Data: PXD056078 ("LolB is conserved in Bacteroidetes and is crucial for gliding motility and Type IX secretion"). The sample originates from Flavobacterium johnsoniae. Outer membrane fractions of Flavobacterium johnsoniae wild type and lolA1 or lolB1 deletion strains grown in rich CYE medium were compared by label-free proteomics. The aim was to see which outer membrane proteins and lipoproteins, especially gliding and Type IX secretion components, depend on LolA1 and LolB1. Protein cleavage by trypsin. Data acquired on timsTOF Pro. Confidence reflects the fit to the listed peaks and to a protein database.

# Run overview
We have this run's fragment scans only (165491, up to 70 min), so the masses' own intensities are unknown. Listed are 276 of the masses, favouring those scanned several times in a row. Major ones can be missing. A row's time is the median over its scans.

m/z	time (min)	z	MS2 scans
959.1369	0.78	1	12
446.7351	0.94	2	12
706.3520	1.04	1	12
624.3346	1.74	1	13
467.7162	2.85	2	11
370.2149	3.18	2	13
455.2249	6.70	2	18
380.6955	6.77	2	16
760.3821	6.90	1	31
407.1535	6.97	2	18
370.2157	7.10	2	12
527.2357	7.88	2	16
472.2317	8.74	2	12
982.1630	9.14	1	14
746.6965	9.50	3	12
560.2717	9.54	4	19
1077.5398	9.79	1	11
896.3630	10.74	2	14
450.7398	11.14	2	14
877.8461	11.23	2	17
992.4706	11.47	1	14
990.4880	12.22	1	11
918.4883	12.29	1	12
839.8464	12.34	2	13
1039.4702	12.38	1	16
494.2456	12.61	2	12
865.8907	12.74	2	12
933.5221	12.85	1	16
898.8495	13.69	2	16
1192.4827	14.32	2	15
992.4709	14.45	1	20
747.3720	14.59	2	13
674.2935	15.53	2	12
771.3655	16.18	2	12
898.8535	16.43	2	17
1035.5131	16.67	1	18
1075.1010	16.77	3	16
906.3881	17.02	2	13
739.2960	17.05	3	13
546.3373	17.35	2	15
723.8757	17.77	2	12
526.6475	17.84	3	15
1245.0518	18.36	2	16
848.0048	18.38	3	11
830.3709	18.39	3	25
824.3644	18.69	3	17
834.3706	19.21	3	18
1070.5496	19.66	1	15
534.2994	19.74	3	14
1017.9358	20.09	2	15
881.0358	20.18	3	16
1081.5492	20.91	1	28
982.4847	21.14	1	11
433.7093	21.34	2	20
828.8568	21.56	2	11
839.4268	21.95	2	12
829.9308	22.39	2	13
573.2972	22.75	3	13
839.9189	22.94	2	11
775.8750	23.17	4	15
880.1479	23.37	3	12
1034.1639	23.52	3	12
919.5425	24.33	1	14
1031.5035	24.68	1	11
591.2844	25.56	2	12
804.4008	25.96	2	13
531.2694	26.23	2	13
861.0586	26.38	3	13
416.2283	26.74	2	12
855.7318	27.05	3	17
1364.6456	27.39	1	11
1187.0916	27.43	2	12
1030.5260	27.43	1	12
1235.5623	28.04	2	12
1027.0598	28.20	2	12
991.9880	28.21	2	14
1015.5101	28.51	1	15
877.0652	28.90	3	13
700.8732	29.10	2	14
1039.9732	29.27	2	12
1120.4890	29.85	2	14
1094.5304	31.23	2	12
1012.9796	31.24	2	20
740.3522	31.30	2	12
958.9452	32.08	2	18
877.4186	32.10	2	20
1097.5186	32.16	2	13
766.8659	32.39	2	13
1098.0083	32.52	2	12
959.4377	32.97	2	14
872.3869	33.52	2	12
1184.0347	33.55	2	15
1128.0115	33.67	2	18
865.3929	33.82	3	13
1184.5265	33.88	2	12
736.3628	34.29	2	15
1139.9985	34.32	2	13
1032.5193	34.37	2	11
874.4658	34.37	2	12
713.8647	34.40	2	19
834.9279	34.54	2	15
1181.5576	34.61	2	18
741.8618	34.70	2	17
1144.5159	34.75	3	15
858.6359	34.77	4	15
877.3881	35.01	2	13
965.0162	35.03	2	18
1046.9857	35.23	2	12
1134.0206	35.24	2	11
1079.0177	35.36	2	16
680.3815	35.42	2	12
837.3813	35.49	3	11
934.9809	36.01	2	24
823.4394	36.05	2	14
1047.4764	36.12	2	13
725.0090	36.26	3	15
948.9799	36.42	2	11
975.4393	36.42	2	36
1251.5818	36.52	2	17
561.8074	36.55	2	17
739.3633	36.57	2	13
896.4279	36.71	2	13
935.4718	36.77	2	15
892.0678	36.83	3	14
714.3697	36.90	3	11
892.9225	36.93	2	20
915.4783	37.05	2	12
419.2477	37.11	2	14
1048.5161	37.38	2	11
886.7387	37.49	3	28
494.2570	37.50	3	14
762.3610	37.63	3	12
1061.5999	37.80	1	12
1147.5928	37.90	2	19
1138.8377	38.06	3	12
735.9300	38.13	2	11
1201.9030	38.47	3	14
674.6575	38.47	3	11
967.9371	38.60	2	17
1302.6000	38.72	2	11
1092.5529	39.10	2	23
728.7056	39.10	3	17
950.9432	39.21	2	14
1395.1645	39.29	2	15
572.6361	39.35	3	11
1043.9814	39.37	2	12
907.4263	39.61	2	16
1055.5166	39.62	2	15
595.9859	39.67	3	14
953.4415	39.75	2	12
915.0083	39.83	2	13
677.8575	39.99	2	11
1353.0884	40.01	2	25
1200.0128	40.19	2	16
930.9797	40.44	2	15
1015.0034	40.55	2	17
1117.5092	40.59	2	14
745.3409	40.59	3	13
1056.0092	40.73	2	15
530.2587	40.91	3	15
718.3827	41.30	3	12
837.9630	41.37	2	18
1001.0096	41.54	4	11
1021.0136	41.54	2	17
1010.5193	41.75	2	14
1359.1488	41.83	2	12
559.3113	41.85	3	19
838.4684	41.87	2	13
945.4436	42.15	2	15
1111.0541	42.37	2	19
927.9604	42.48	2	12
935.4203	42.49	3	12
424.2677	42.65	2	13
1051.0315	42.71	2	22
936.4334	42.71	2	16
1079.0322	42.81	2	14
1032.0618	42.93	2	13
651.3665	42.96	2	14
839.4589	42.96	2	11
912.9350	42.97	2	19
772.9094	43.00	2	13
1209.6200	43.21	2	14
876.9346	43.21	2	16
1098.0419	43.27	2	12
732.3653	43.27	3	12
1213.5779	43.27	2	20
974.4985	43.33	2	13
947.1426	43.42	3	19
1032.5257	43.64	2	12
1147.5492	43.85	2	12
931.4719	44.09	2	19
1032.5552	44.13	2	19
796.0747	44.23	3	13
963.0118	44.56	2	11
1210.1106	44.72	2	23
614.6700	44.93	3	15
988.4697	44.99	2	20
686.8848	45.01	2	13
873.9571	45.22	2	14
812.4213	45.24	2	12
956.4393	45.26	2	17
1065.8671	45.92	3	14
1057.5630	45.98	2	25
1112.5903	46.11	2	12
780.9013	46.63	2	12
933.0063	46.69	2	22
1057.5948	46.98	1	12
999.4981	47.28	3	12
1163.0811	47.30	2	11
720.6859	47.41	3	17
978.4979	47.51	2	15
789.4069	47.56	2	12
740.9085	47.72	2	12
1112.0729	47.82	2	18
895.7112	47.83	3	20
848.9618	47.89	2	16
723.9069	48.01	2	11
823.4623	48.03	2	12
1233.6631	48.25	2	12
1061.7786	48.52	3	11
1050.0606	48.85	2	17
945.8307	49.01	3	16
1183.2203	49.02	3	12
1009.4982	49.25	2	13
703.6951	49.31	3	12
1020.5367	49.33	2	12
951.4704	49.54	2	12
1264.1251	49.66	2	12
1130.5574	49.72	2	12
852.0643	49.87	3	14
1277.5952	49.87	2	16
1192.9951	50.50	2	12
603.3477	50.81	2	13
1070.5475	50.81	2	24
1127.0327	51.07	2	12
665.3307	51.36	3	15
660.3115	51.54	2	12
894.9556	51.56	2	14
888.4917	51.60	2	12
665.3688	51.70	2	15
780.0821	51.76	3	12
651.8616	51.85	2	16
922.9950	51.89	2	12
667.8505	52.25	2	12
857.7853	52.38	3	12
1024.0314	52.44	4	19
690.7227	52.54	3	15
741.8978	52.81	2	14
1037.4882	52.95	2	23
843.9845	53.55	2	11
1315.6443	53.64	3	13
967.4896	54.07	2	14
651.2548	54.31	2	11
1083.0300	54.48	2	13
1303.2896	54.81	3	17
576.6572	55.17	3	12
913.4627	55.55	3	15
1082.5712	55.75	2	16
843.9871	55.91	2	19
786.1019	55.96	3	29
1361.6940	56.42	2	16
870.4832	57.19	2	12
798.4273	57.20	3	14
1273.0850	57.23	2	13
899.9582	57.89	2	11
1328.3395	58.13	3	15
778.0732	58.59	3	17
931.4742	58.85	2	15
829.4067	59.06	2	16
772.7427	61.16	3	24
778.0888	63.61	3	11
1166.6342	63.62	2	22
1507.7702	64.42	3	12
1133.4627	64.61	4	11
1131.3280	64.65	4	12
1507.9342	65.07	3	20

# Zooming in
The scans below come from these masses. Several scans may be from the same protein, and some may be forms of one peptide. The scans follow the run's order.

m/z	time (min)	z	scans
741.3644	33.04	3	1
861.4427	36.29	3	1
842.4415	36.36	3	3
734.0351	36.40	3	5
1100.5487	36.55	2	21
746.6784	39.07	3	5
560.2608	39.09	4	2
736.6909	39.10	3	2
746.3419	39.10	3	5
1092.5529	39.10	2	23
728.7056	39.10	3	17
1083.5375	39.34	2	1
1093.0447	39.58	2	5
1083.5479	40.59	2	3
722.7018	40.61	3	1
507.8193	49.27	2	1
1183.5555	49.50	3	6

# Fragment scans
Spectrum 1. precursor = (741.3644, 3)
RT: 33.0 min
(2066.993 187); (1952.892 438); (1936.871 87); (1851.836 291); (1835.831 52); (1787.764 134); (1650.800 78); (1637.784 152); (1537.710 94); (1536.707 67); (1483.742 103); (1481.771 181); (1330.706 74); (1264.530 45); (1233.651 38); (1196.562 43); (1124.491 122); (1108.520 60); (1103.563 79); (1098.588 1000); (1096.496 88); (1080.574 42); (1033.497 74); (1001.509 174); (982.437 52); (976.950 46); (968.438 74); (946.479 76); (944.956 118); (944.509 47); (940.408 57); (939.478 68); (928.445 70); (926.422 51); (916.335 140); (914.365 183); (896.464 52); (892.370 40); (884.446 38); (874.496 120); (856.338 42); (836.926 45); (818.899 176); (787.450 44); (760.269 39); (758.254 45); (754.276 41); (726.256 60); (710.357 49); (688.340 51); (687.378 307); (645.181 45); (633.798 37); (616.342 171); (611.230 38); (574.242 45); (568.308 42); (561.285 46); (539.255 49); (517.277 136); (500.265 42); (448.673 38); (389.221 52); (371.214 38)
Putative peptide: none found

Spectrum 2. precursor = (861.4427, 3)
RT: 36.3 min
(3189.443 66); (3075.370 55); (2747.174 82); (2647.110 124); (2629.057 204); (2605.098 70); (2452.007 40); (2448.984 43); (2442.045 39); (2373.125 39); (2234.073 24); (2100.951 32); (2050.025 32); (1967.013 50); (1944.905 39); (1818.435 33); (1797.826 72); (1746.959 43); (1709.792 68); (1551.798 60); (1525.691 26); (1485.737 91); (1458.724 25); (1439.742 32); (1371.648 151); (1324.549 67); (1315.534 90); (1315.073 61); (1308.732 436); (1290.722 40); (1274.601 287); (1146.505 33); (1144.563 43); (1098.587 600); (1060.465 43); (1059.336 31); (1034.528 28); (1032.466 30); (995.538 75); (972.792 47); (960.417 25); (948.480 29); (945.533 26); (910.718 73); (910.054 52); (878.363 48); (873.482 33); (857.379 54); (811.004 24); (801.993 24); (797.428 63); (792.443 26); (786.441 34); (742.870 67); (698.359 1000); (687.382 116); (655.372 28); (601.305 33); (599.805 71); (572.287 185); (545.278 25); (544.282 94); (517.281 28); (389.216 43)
Putative peptide: NVK[+57.0215]GVITDSDGMPLPGASVAVQGGQK
Reliability: 0.30
Peak labels: 389.216 y4 | 517.281 y5 | 572.287 b11²⁺ | 687.382 y7 | 742.870 b14²⁺ | 786.441 y8 | 873.482 y9 | 948.480 b19²⁺ | 1098.587 y12 | 1274.601 b12 | 1290.722 y14-H2O | 1308.732 y14 | 1371.648 b13 | 1439.742 y15 | 1967.013 b20 | 2234.073 b23-NH3

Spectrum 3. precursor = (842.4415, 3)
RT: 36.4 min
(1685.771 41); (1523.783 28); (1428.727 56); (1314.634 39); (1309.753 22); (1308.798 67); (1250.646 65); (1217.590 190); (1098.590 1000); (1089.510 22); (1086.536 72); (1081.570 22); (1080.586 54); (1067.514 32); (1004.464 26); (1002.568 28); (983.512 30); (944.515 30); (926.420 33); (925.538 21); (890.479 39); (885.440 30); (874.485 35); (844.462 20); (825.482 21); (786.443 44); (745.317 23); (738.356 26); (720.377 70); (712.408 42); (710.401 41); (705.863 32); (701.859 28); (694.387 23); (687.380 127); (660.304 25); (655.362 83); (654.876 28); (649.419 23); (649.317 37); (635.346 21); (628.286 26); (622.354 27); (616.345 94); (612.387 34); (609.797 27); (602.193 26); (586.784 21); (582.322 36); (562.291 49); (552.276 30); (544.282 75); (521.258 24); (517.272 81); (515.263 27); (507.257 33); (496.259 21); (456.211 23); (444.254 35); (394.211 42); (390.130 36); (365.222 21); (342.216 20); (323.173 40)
Putative peptide: NVKGVITDSDGMPLPGASVAVQGGQK
Reliability: 0.90
Peak labels: 342.216 b3 | 515.263 b10²⁺ | 517.272 y5 | 616.345 y6 | 649.317 b13-NH3²⁺ | 654.876 y14²⁺ | 687.380 y7 | 705.863 b14-NH3²⁺ | 720.377 y15²⁺ | 786.443 y8 | 944.515 y10 | 983.512 y11-H2O | 1080.586 y12-H2O | 1081.570 y12-NH3 | 1086.536 b11 | 1098.590 y12 | 1217.590 b12 | 1314.634 b13

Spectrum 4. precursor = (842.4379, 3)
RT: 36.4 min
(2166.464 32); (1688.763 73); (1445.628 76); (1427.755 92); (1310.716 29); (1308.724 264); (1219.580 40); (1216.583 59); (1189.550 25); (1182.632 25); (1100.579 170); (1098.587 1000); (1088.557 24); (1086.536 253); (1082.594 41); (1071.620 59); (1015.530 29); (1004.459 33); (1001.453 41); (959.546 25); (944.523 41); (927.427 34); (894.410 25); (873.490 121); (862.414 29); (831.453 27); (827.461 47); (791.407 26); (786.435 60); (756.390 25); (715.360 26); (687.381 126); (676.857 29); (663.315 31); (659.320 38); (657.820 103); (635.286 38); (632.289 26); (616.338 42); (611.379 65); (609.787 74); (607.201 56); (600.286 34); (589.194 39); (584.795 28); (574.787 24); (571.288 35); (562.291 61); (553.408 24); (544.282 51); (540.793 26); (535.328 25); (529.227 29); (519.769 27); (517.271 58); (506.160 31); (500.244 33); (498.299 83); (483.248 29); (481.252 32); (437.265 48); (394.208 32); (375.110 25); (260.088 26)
The same precursor as scan 3 and at about the same time. The peaks in common include scan 3's b11, y5, y6, y7, y8, y10 and y12.
Putative peptide: NVKGVITDSDGMPLPGASVAVQGGQK
Reliability: 0.99
Peak labels: 260.088 int SDG | 498.299 b5 | 500.244 y5-NH3 | 517.271 y5 | 540.793 y12-H2O²⁺ | 600.286 b12-H2O²⁺ | 611.379 b6 | 616.338 y6 | 657.820 b13²⁺ | 687.381 y7 | 786.435 y8 | 791.407 b16²⁺ | 827.461 b8 | 873.490 y9 | 944.523 y10 | 1086.536 b11 | 1088.557 b23-H2O²⁺ | 1098.587 y12 | 1308.724 y14

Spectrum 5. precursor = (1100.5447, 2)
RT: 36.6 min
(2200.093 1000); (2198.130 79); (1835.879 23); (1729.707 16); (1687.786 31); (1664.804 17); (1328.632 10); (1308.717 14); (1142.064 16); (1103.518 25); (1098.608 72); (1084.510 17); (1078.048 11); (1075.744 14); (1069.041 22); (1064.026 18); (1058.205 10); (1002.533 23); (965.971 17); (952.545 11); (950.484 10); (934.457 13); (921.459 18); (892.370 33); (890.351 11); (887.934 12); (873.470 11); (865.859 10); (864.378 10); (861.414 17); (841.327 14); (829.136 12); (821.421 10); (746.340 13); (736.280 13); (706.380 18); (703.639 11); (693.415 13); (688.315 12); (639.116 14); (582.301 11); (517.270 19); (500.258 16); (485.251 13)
Relative to scan 4, the neutral mass is about 325.22 Da lighter. Shared peaks include that scan's y5, y9, y12 and y14.
Putative peptide: GVITDSDGM[+15.9949]PLPGASVAVQGGQK
Reliability: 0.90
Peak labels: 517.270 y5 | 688.315 b7 | 864.378 a9 | 873.470 y9 | 892.370 b9 | 965.971 y20²⁺ | 1084.510 b11-H2O | 1098.608 y12 | 1308.717 y14 | 2200.093 precursor

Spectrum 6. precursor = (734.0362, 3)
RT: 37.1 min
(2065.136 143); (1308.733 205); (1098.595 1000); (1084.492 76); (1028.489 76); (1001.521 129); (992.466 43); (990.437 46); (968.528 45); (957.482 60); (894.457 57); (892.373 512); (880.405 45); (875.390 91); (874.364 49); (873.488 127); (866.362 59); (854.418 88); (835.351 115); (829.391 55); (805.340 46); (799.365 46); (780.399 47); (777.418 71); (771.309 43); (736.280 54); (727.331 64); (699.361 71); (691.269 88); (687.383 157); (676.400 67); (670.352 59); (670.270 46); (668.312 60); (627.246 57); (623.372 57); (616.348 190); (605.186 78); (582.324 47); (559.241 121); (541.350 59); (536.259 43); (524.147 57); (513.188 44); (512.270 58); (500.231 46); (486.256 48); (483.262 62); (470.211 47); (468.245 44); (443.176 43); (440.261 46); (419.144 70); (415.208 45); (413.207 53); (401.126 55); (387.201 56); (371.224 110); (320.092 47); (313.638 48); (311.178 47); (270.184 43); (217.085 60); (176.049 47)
The same neutral mass as scan 5, at another charge. Recurring here: that scan's b9, y9, y12 and y14.
Putative peptide: GVITDSDGM[+15.9949]PLPGASVAVQGGQK
Reliability: 0.90
Peak labels: 217.085 int TD | 270.184 b3 | 320.092 int DGM[+15.9949] | 371.224 b4 | 419.144 int TDSD | 468.245 b5-H2O | 483.262 int PGASVA | 486.256 b5 | 616.348 y6 | 670.352 y7-NH3 | 687.383 y7 | 727.331 b8-H2O | 873.488 y9 | 874.364 b9-H2O | 892.373 b9 | 1001.521 y11 | 1084.492 b11-H2O | 1098.595 y12 | 1308.733 y14

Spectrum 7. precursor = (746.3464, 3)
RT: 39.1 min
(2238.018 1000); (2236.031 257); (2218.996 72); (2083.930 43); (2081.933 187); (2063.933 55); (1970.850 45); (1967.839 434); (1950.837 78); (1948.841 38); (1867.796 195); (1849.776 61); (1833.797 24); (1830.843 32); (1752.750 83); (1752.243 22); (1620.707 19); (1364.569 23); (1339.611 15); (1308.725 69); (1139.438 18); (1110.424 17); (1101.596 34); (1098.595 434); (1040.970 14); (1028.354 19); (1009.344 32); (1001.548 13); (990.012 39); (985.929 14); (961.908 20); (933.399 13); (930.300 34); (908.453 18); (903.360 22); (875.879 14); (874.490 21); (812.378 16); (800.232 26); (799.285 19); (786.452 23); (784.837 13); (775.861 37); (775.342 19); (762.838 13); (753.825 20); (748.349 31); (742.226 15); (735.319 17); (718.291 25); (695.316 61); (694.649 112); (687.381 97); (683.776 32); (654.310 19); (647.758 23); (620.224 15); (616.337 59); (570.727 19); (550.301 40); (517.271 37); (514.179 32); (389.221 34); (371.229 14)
Compared with scan 6, the neutral mass is about 36.93 Da heavier. The peaks in common include that scan's b4, y6, y7, y12 and y14.
Putative peptide: GVITDSDGMPLPGASVAVQGGQK + an iron(III) ion in place of three protons (+52.911 Da) (site open)
Reliability: 0.90
Peak labels: 371.229 b4 | 389.221 y4 | 517.271 y5 | 616.337 y6 | 687.381 y7 | 786.452 y8 | 1001.548 y11 | 1040.970 y21²⁺ | 1098.595 y12 | 1139.438 b11 | 1308.725 y14 | 1849.776 y19-NH3 | 1950.837 y20-NH3 | 1967.839 y20

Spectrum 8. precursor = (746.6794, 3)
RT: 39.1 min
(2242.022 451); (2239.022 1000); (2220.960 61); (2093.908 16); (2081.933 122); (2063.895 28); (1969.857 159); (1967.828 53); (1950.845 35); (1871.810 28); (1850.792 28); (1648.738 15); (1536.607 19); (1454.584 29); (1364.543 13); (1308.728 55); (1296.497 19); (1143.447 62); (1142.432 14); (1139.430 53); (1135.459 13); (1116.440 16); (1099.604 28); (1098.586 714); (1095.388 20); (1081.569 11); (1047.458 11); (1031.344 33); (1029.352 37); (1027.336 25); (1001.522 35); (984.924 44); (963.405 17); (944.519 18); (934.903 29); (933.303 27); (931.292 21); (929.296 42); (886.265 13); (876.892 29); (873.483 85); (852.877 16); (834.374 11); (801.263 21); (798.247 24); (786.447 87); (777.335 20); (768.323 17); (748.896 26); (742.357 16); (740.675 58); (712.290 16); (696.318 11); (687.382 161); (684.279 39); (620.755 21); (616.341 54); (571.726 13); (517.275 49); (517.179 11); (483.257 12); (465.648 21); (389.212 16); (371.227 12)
Against scan 6, this peptide measures about 37.93 Da heavier. The peaks in common include that scan's b4, y6, y7, y9, y11, y12 and y14.
Putative peptide: GVITDSDGM[+15.9949]PLPGASVAVQGGQK with a calcium ion in place of two protons (+37.947 Da); the site is not settled
Reliability: 0.90
Peak labels: 371.227 b4 | 389.212 y4 | 483.257 int PGASVA | 517.275 y5 | 616.341 y6 | 687.382 y7 | 740.675 precursor-H2O³⁺ | 786.447 y8 | 873.483 y9 | 876.892 y18²⁺ | 944.519 y10 | 984.924 y20²⁺ | 1001.522 y11 | 1081.569 y12-NH3 | 1098.586 y12 | 1308.728 y14 | 1648.738 y17-NH3 | 1850.792 y19-NH3 | 1950.845 y20-H2O | 2081.933 y21

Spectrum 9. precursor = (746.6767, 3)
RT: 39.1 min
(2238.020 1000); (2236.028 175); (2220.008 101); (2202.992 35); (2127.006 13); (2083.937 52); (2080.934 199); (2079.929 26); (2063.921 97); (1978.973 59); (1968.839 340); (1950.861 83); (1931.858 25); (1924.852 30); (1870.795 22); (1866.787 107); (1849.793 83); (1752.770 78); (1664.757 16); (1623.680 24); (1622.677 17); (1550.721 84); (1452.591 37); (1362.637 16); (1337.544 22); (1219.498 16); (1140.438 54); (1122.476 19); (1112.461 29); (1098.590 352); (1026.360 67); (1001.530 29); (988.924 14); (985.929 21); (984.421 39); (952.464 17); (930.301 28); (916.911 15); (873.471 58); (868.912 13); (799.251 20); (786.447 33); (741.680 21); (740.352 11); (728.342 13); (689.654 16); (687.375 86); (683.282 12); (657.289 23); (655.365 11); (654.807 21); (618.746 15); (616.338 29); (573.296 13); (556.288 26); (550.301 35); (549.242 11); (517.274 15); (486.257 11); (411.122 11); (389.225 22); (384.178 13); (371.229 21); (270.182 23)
Same precursor as scan 8 and at about the same time. Shared peaks include scan 8's b4, y5, y6, y7, y8, y9, y11 and y12.
Putative peptide: GVITDSDGM[+15.9949]PLPGASVAVQGGQK, carrying a calcium ion in place of two protons (+37.947 Da) at an undetermined site
Reliability: 0.90
Peak labels: 270.182 b3 | 371.229 b4 | 486.257 b5 | 517.274 y5 | 573.296 b6 | 616.338 y6 | 687.375 y7 | 786.447 y8 | 873.471 y9 | 930.301 b9 | 1001.530 y11 | 1098.590 y12 | 1112.461 a11 | 1140.438 b11 | 1219.498 b12-H2O | 1452.591 b15 | 1622.677 b17 | 1623.680 b17+i | 1752.770 y18 | 1849.793 y19-H2O | 1950.861 y20-H2O | 1968.839 y20 | 2063.921 y21-H2O | 2238.020 precursor

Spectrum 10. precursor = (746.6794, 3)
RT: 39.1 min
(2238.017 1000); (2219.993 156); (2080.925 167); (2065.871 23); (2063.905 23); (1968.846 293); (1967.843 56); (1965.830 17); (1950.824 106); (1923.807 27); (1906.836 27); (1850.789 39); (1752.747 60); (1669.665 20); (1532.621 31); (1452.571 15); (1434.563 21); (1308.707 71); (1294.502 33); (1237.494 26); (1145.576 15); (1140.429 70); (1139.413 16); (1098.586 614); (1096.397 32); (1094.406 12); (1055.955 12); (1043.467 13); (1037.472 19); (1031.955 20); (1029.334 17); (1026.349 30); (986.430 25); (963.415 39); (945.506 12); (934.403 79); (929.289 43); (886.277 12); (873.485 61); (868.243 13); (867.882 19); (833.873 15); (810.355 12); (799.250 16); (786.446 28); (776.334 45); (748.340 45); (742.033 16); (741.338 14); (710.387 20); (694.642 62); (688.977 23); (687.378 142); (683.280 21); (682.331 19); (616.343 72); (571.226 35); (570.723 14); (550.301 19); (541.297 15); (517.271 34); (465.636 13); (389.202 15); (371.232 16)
Same precursor as scan 8 and at about the same time. A modification may sit on another residue here, which would move the fragments between the two sites. Shared peaks include that scan's b4, y5, y6, y7, y8, y9, y12 and y14.
Putative peptide: GVITDSDGM[+15.9949]PLPGASVAVQGGQK and a calcium ion in place of two protons (+37.947 Da), position not fixed by the fragments
Reliability: 0.90
Peak labels: 371.232 b4 | 517.271 y5 | 616.343 y6 | 687.378 y7 | 786.446 y8 | 873.485 y9 | 934.403 y19²⁺ | 1098.586 y12 | 1237.494 b12 | 1308.707 y14 | 1434.563 b15-H2O | 1452.571 b15 | 1850.789 y19-NH3 | 1906.836 b20 | 1950.824 y20-H2O | 1968.846 y20 | 2063.905 y21-H2O | 2238.017 precursor

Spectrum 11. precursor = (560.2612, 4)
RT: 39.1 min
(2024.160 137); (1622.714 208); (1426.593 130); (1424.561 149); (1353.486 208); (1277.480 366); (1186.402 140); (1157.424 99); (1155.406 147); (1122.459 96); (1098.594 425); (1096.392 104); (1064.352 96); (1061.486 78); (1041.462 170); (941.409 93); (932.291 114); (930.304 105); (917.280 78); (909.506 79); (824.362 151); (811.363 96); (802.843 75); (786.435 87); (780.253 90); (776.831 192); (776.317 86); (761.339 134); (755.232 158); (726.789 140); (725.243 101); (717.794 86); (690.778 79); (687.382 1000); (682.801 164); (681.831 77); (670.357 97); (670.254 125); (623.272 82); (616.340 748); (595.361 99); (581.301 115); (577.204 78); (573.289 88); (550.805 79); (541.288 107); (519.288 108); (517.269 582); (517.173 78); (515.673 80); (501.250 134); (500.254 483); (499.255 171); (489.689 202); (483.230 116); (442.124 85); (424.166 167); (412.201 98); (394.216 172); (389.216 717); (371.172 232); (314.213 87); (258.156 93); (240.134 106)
Putative peptide: GVITDSDGM[+15.9949]PLPGASVAVQGGQK, carrying a calcium ion in place of two protons (+37.947 Da) at an undetermined site
Reliability: 0.40
Peak labels: 389.216 y4 | 500.254 y5-NH3 | 517.269 y5 | 541.288 y12-NH3²⁺ | 573.289 b6 | 616.340 y6 | 670.357 y7-NH3 | 687.382 y7 | 786.435 y8 | 824.362 y17-H2O²⁺ | 930.304 b9 | 1041.462 y21²⁺ | 1098.594 y12 | 1122.459 b11-H2O | 1622.714 b17

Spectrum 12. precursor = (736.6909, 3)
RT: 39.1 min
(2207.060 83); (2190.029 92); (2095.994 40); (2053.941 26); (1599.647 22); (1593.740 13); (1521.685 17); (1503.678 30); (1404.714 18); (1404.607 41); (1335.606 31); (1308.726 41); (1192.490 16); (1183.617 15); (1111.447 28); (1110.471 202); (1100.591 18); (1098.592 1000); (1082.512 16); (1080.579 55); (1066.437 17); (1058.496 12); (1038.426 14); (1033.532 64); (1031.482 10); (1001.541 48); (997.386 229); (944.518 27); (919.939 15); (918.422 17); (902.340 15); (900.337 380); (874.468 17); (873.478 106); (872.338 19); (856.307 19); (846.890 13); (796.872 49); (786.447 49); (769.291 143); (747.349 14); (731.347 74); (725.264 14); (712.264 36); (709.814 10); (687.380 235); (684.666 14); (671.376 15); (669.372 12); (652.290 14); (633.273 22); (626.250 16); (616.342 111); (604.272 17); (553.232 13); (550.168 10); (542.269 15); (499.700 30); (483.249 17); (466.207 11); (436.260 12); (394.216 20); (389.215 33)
Compared with scan 6, this peptide measures about 7.96 Da heavier. Shared peaks include that scan's y6, y7, y9, y11, y12 and y14. Moved by the same mass: that scan's b9 to 900.337.
Putative peptide: GVITDSDGMPLPGASVAVQGGQK and an aluminium ion in place of three protons (+23.958 Da), position not fixed by the fragments
Reliability: 0.90
Peak labels: 389.215 y4 | 616.342 y6 | 687.380 y7 | 769.291 b8 | 786.447 y8 | 872.338 a9 | 873.478 y9 | 900.337 b9 | 944.518 y10 | 997.386 b10 | 1001.541 y11 | 1080.579 y12-H2O | 1098.592 y12 | 1110.471 b11 | 1308.726 y14 | 1404.607 b15-H2O | 1503.678 b16-H2O | 1521.685 b16

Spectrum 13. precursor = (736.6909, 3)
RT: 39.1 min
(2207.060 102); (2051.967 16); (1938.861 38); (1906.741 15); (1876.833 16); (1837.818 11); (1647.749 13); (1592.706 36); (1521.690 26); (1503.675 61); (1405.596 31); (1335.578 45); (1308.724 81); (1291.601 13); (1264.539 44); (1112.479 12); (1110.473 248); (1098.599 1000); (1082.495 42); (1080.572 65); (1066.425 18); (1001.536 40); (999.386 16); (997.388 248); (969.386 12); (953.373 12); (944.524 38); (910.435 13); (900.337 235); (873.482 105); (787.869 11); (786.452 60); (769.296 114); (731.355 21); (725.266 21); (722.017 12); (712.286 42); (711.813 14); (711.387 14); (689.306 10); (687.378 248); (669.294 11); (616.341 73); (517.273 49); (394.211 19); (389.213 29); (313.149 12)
Same precursor as scan 12 and at about the same time. A modification may sit on another residue here, which would move the fragments between the two sites. Shared peaks include that scan's y6, y7, y8, y9, y10, y11, y12 and y14.
Putative peptide: GVITDSDGMPLPGASVAVQGGQK and an aluminium ion in place of three protons (+23.958 Da), position not fixed by the fragments
Reliability: 0.90
Peak labels: 313.149 int PGAS | 389.213 y4 | 517.273 y5 | 616.341 y6 | 687.378 y7 | 711.387 y15-H2O²⁺ | 712.286 b7 | 769.296 b8 | 786.452 y8 | 873.482 y9 | 900.337 b9 | 944.524 y10 | 997.388 b10 | 1001.536 y11 | 1080.572 y12-H2O | 1098.599 y12 | 1110.473 b11 | 1264.539 b13 | 1308.724 y14 | 1335.578 b14 | 1503.675 b16-H2O | 1521.690 b16 | 1592.706 b17 | 1837.818 y19 | 1876.833 b20 | 1938.861 y20 | 2051.967 y21

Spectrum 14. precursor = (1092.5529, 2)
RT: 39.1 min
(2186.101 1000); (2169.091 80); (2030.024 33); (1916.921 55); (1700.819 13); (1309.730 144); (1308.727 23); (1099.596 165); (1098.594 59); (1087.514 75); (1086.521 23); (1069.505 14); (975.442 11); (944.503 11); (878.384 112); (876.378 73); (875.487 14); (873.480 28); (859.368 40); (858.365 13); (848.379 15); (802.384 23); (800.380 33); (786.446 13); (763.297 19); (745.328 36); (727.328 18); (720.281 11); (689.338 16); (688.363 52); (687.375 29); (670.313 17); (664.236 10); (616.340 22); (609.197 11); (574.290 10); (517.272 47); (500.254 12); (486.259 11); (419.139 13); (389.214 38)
Against scan 5, the neutral mass is about 15.98 Da lighter. Shared peaks include scan 5's y5, y9, y12 and y14. Moved by the same mass: scan 5's b9 to 876.378.
Putative peptide: GVITDSDGMPLPGASVAVQGGQK
Reliability: 0.99
Peak labels: 389.214 y4 | 486.259 b5 | 500.254 y5-NH3 | 517.272 y5 | 616.340 y6 | 670.313 b7-H2O | 687.375 y7 | 727.328 b8-H2O | 745.328 b8 | 786.446 y8 | 848.379 a9 | 858.365 b9-H2O | 873.480 y9 | 876.378 b9 | 944.503 y10 | 1086.521 b11 | 1098.594 y12 | 1308.727 y14

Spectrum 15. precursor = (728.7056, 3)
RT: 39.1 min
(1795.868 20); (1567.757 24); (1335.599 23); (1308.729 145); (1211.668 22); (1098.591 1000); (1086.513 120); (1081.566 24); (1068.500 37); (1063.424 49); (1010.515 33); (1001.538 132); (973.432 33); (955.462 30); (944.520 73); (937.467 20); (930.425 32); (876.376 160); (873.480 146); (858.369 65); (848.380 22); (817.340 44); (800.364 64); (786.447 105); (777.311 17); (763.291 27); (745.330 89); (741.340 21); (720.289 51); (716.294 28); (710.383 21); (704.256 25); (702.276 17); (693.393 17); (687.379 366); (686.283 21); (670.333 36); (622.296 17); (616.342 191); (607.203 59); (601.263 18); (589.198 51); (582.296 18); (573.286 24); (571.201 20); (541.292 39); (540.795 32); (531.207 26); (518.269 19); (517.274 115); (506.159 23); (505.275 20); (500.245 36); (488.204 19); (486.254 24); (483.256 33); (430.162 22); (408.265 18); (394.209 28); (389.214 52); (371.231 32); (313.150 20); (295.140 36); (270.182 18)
The same neutral mass as scan 14, in a different charge state and at about the same time. Recurring here: scan 14's y5, y6, y7, y8, y9, y10, y12 and y14.
Putative peptide: GVITDSDGMPLPGASVAVQGGQK
Reliability: 0.99
Peak labels: 270.182 b3 | 313.150 int PGAS | 371.231 b4 | 389.214 y4 | 483.256 int PGASVA | 486.254 b5 | 500.245 y5-NH3 | 517.274 y5 | 540.795 y12-H2O²⁺ | 541.292 y12-NH3²⁺ | 573.286 b6 | 616.342 y6 | 687.379 y7 | 745.330 b8 | 786.447 y8 | 848.380 a9 | 858.369 b9-H2O | 873.480 y9 | 876.376 b9 | 944.520 y10 | 973.432 b10 | 1001.538 y11 | 1068.500 b11-H2O | 1081.566 y12-NH3 | 1086.513 b11 | 1098.591 y12 | 1211.668 y13 | 1308.729 y14

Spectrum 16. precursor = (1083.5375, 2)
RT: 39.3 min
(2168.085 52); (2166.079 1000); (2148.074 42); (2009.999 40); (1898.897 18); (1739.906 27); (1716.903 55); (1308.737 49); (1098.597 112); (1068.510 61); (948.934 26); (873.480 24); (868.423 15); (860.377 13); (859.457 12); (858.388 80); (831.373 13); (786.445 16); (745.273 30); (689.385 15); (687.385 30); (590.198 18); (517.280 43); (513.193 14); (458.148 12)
Putative peptide: GVIT[-18.0106]DSDGMPLPGASVAVQGGQK
Reliability: 0.10
Other contenders: GVITDS[-18.0106]DGMPLPGASVAVQGGQK [0.10]; GVITD[-18.0106]SDGMPLPGASVAVQGGQK [0.10]; GVITDSD[-18.0106]GMPLPGASVAVQGGQK [0.10]
The site of the modification is ambiguous.
Peak labels under the best match: 517.280 y5 | 687.385 y7 | 786.445 y8 | 858.388 b9 | 873.480 y9 | 1068.510 b11 | 1098.597 y12 | 1308.737 y14 | 2009.999 y21

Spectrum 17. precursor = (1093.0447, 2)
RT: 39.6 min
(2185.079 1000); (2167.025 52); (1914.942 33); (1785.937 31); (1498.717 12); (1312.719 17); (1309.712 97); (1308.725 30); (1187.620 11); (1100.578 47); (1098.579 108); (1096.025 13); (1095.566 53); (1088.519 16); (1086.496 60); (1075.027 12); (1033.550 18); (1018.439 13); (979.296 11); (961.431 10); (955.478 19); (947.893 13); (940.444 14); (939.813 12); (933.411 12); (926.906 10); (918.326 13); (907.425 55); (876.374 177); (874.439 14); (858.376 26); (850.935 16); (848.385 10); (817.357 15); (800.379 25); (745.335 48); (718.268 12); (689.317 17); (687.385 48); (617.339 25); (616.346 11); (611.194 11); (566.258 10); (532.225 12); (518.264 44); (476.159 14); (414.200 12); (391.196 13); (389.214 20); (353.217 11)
Putative peptide: GVITDSDGMPLPGASVAVQGGQK picked at isotope +1
Reliability: 0.85
Peak labels: 353.217 b4-H2O | 389.214 y4 | 616.346 y6 | 687.385 y7 | 745.335 b8 | 848.385 a9 | 858.376 b9-H2O | 876.374 b9 | 907.425 y19²⁺ | 1086.496 b11 | 1098.579 y12 | 1308.725 y14 | 1914.942 y20

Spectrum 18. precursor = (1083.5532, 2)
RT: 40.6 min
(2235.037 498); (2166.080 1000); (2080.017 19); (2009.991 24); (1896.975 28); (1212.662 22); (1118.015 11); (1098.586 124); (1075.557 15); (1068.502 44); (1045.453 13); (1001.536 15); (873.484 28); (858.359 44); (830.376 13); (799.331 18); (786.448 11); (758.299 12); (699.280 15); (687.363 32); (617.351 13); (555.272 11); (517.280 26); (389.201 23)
Putative peptide: GVIT[-18.0106]DSDGMPLPGASVAVQGGQK
Reliability: 0.15
Other contenders: GVITDS[-18.0106]DGMPLPGASVAVQGGQK [0.10]; GVITD[-18.0106]SDGMPLPGASVAVQGGQK [0.10]; GVITDSD[-18.0106]GMPLPGASVAVQGGQK [0.05]
The site of the modification is ambiguous.
Peak labels under the best match: 517.280 y5 | 555.272 b6 | 786.448 y8 | 830.376 a9 | 858.359 b9 | 873.484 y9 | 1001.536 y11 | 1068.502 b11 | 1098.586 y12 | 2009.991 y21 | 2166.080 precursor

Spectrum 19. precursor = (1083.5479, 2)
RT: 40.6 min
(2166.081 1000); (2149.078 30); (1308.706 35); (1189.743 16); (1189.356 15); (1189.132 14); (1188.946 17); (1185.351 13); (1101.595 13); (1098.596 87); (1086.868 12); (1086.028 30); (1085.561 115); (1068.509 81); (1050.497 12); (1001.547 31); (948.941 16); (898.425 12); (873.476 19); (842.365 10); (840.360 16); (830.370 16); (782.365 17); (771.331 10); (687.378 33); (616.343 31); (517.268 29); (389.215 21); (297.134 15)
Putative peptide: GVITDS[-18.0106]DGMPLPGASVAVQGGQK
Reliability: 0.10
Other contenders: GVITD[-18.0106]SDGMPLPGASVAVQGGQK [0.10]; GVITDSD[-18.0106]GMPLPGASVAVQGGQK [0.10]; GVIT[-18.0106]DSDGMPLPGASVAVQGGQK [0.05]
The site of the modification is ambiguous.
Peak labels under the best match: 389.215 y4 | 517.268 y5 | 616.343 y6 | 687.378 y7 | 840.360 b9-H2O | 873.476 y9 | 898.425 y19²⁺ | 948.941 y20²⁺ | 1001.547 y11 | 1050.497 b11-H2O | 1068.509 b11 | 1098.596 y12 | 1308.706 y14 | 2166.081 precursor

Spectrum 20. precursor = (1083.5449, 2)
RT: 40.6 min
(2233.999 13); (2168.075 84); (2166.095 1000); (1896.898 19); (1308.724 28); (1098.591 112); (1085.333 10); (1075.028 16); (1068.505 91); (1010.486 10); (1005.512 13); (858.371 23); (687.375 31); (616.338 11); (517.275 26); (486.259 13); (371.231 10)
Putative peptide: GVITDS[-18.0106]DGMPLPGASVAVQGGQK
Reliability: 0.20
Other contenders: GVITDSD[-18.0106]GMPLPGASVAVQGGQK [0.15]
The site of the modification is ambiguous.
Peak labels under the best match: 371.231 b4 | 486.259 b5 | 517.275 y5 | 616.338 y6 | 687.375 y7 | 858.371 b9 | 1005.512 y21²⁺ | 1068.505 b11 | 1075.028 precursor-NH3²⁺ | 1098.591 y12 | 1308.724 y14 | 1896.898 y20 | 2166.095 precursor

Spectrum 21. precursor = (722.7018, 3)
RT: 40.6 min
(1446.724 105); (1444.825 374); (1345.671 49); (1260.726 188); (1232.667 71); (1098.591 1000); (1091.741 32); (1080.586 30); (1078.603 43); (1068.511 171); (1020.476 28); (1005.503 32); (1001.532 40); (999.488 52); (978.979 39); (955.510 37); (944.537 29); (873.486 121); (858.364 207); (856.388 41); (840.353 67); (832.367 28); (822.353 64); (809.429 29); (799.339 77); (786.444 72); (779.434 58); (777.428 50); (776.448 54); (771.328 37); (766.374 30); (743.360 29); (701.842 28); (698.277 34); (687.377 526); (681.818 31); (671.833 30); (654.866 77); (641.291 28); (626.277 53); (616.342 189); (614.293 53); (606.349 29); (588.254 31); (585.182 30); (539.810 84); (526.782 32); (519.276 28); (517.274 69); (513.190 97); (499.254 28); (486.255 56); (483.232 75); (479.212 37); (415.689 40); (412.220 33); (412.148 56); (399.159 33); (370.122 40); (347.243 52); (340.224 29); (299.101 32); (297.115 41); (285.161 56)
Putative peptide: GVITDS[-18.0106]DGMPLPGASVAVQGGQK
Reliability: 0.40
Other contenders: GVITDSD[-18.0106]GMPLPGASVAVQGGQK [0.40]
The site of the modification is ambiguous.
Peak labels under the best match: 412.220 int PGASV | 486.255 b5 | 517.274 y5 | 606.349 y13²⁺ | 616.342 y6 | 654.866 y14²⁺ | 687.377 y7 | 786.444 y8 | 840.353 b9-H2O | 858.364 b9 | 873.486 y9 | 1001.532 y11 | 1005.503 y21²⁺ | 1068.511 b11 | 1080.586 y12-H2O | 1098.591 y12

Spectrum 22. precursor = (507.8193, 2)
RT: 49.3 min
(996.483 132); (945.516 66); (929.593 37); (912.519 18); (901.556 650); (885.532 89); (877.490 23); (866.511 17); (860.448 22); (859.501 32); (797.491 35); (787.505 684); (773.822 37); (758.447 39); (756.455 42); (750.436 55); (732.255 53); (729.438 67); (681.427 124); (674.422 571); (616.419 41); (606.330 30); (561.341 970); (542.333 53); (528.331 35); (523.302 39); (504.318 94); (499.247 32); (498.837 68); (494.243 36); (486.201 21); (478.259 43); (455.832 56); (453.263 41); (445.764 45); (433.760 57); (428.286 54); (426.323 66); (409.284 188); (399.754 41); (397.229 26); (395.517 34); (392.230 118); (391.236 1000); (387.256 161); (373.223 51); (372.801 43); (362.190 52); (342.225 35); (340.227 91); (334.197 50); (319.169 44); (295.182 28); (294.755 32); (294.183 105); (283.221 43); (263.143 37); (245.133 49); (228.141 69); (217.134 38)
Putative peptide: INLIGLPFK
Reliability: 0.99
Peak labels: 294.183 y2 | 373.223 y3-H2O | 391.236 y3 | 504.318 y4 | 561.341 y5 | 674.422 y6 | 787.505 y7 | 901.556 y8

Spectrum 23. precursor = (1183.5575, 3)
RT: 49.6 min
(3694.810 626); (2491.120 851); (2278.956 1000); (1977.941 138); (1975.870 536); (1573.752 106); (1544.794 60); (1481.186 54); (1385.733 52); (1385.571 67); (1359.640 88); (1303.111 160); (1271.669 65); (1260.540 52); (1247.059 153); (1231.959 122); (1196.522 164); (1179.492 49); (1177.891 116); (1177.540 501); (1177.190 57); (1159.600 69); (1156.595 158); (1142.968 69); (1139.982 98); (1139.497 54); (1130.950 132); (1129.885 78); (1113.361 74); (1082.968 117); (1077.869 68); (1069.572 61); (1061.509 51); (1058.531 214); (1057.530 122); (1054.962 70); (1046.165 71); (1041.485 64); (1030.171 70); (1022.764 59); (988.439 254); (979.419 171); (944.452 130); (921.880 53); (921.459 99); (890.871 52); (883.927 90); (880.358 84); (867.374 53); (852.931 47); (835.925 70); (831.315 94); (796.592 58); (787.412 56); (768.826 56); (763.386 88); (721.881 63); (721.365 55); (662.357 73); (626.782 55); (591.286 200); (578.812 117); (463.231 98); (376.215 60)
Putative peptide: unidentified

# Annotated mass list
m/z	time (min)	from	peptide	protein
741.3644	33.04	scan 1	no label	-
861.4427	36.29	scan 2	NVK[+57.0215]GVITDSDGMPLPGASVAVQGGQK (only a guess)	SusC-like TonB-dependent receptor (A5FB67), if the peptide is right
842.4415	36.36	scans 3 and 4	NVKGVITDSDGMPLPGASVAVQGGQK	SusC-like TonB-dependent receptor (A5FB67)
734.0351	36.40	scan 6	GVITDSDGM[+15.9949]PLPGASVAVQGGQK	SusC-like TonB-dependent receptor (A5FB67)
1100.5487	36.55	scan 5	GVITDSDGM[+15.9949]PLPGASVAVQGGQK	SusC-like TonB-dependent receptor (A5FB67)
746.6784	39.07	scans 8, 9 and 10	GVITDSDGM[+15.9949]PLPGASVAVQGGQK + a calcium ion in place of two protons (+37.947 Da) (site open)	SusC-like TonB-dependent receptor (A5FB67)
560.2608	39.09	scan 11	GVITDSDGM[+15.9949]PLPGASVAVQGGQK + a calcium ion in place of two protons (+37.947 Da) (site open) (only a guess)	SusC-like TonB-dependent receptor (A5FB67), if the peptide is right
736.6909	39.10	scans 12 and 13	GVITDSDGMPLPGASVAVQGGQK plus an aluminium ion in place of three protons (+23.958 Da), site not determined	SusC-like TonB-dependent receptor (A5FB67)
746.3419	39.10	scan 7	GVITDSDGMPLPGASVAVQGGQK and an iron(III) ion in place of three protons (+52.911 Da), position not fixed by the fragments	SusC-like TonB-dependent receptor (A5FB67)
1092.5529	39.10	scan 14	GVITDSDGMPLPGASVAVQGGQK	SusC-like TonB-dependent receptor (A5FB67)
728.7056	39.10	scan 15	GVITDSDGMPLPGASVAVQGGQK	SusC-like TonB-dependent receptor (A5FB67)
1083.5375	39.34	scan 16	GVIT[-18.0106]DSDGMPLPGASVAVQGGQK (only a guess)	SusC-like TonB-dependent receptor (A5FB67), if the peptide is right
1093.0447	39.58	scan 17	GVITDSDGMPLPGASVAVQGGQK picked at isotope +1	SusC-like TonB-dependent receptor (A5FB67)
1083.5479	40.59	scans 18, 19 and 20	GVITDS[-18.0106]DGMPLPGASVAVQGGQK (only a guess)	SusC-like TonB-dependent receptor (A5FB67), if the peptide is right
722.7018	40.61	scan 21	GVITDS[-18.0106]DGMPLPGASVAVQGGQK (only a guess)	SusC-like TonB-dependent receptor (A5FB67), if the peptide is right
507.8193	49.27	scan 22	INLIGLPFK	Glycosyl hydrolase (A0A1J7BQP3)
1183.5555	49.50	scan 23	no label	-

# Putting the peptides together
- Scans 3, 4, 5, 6, 7, 8, 9, 10, 12, 13, 14, 15 and 17: 2 peptides of SusC-like TonB-dependent receptor (Fjoh_4559, A5FB67). These scans cover residues 23-48 of its 1010 residues. Scans 2, 11, 16, 18, 19, 20 and 21 may belong here too.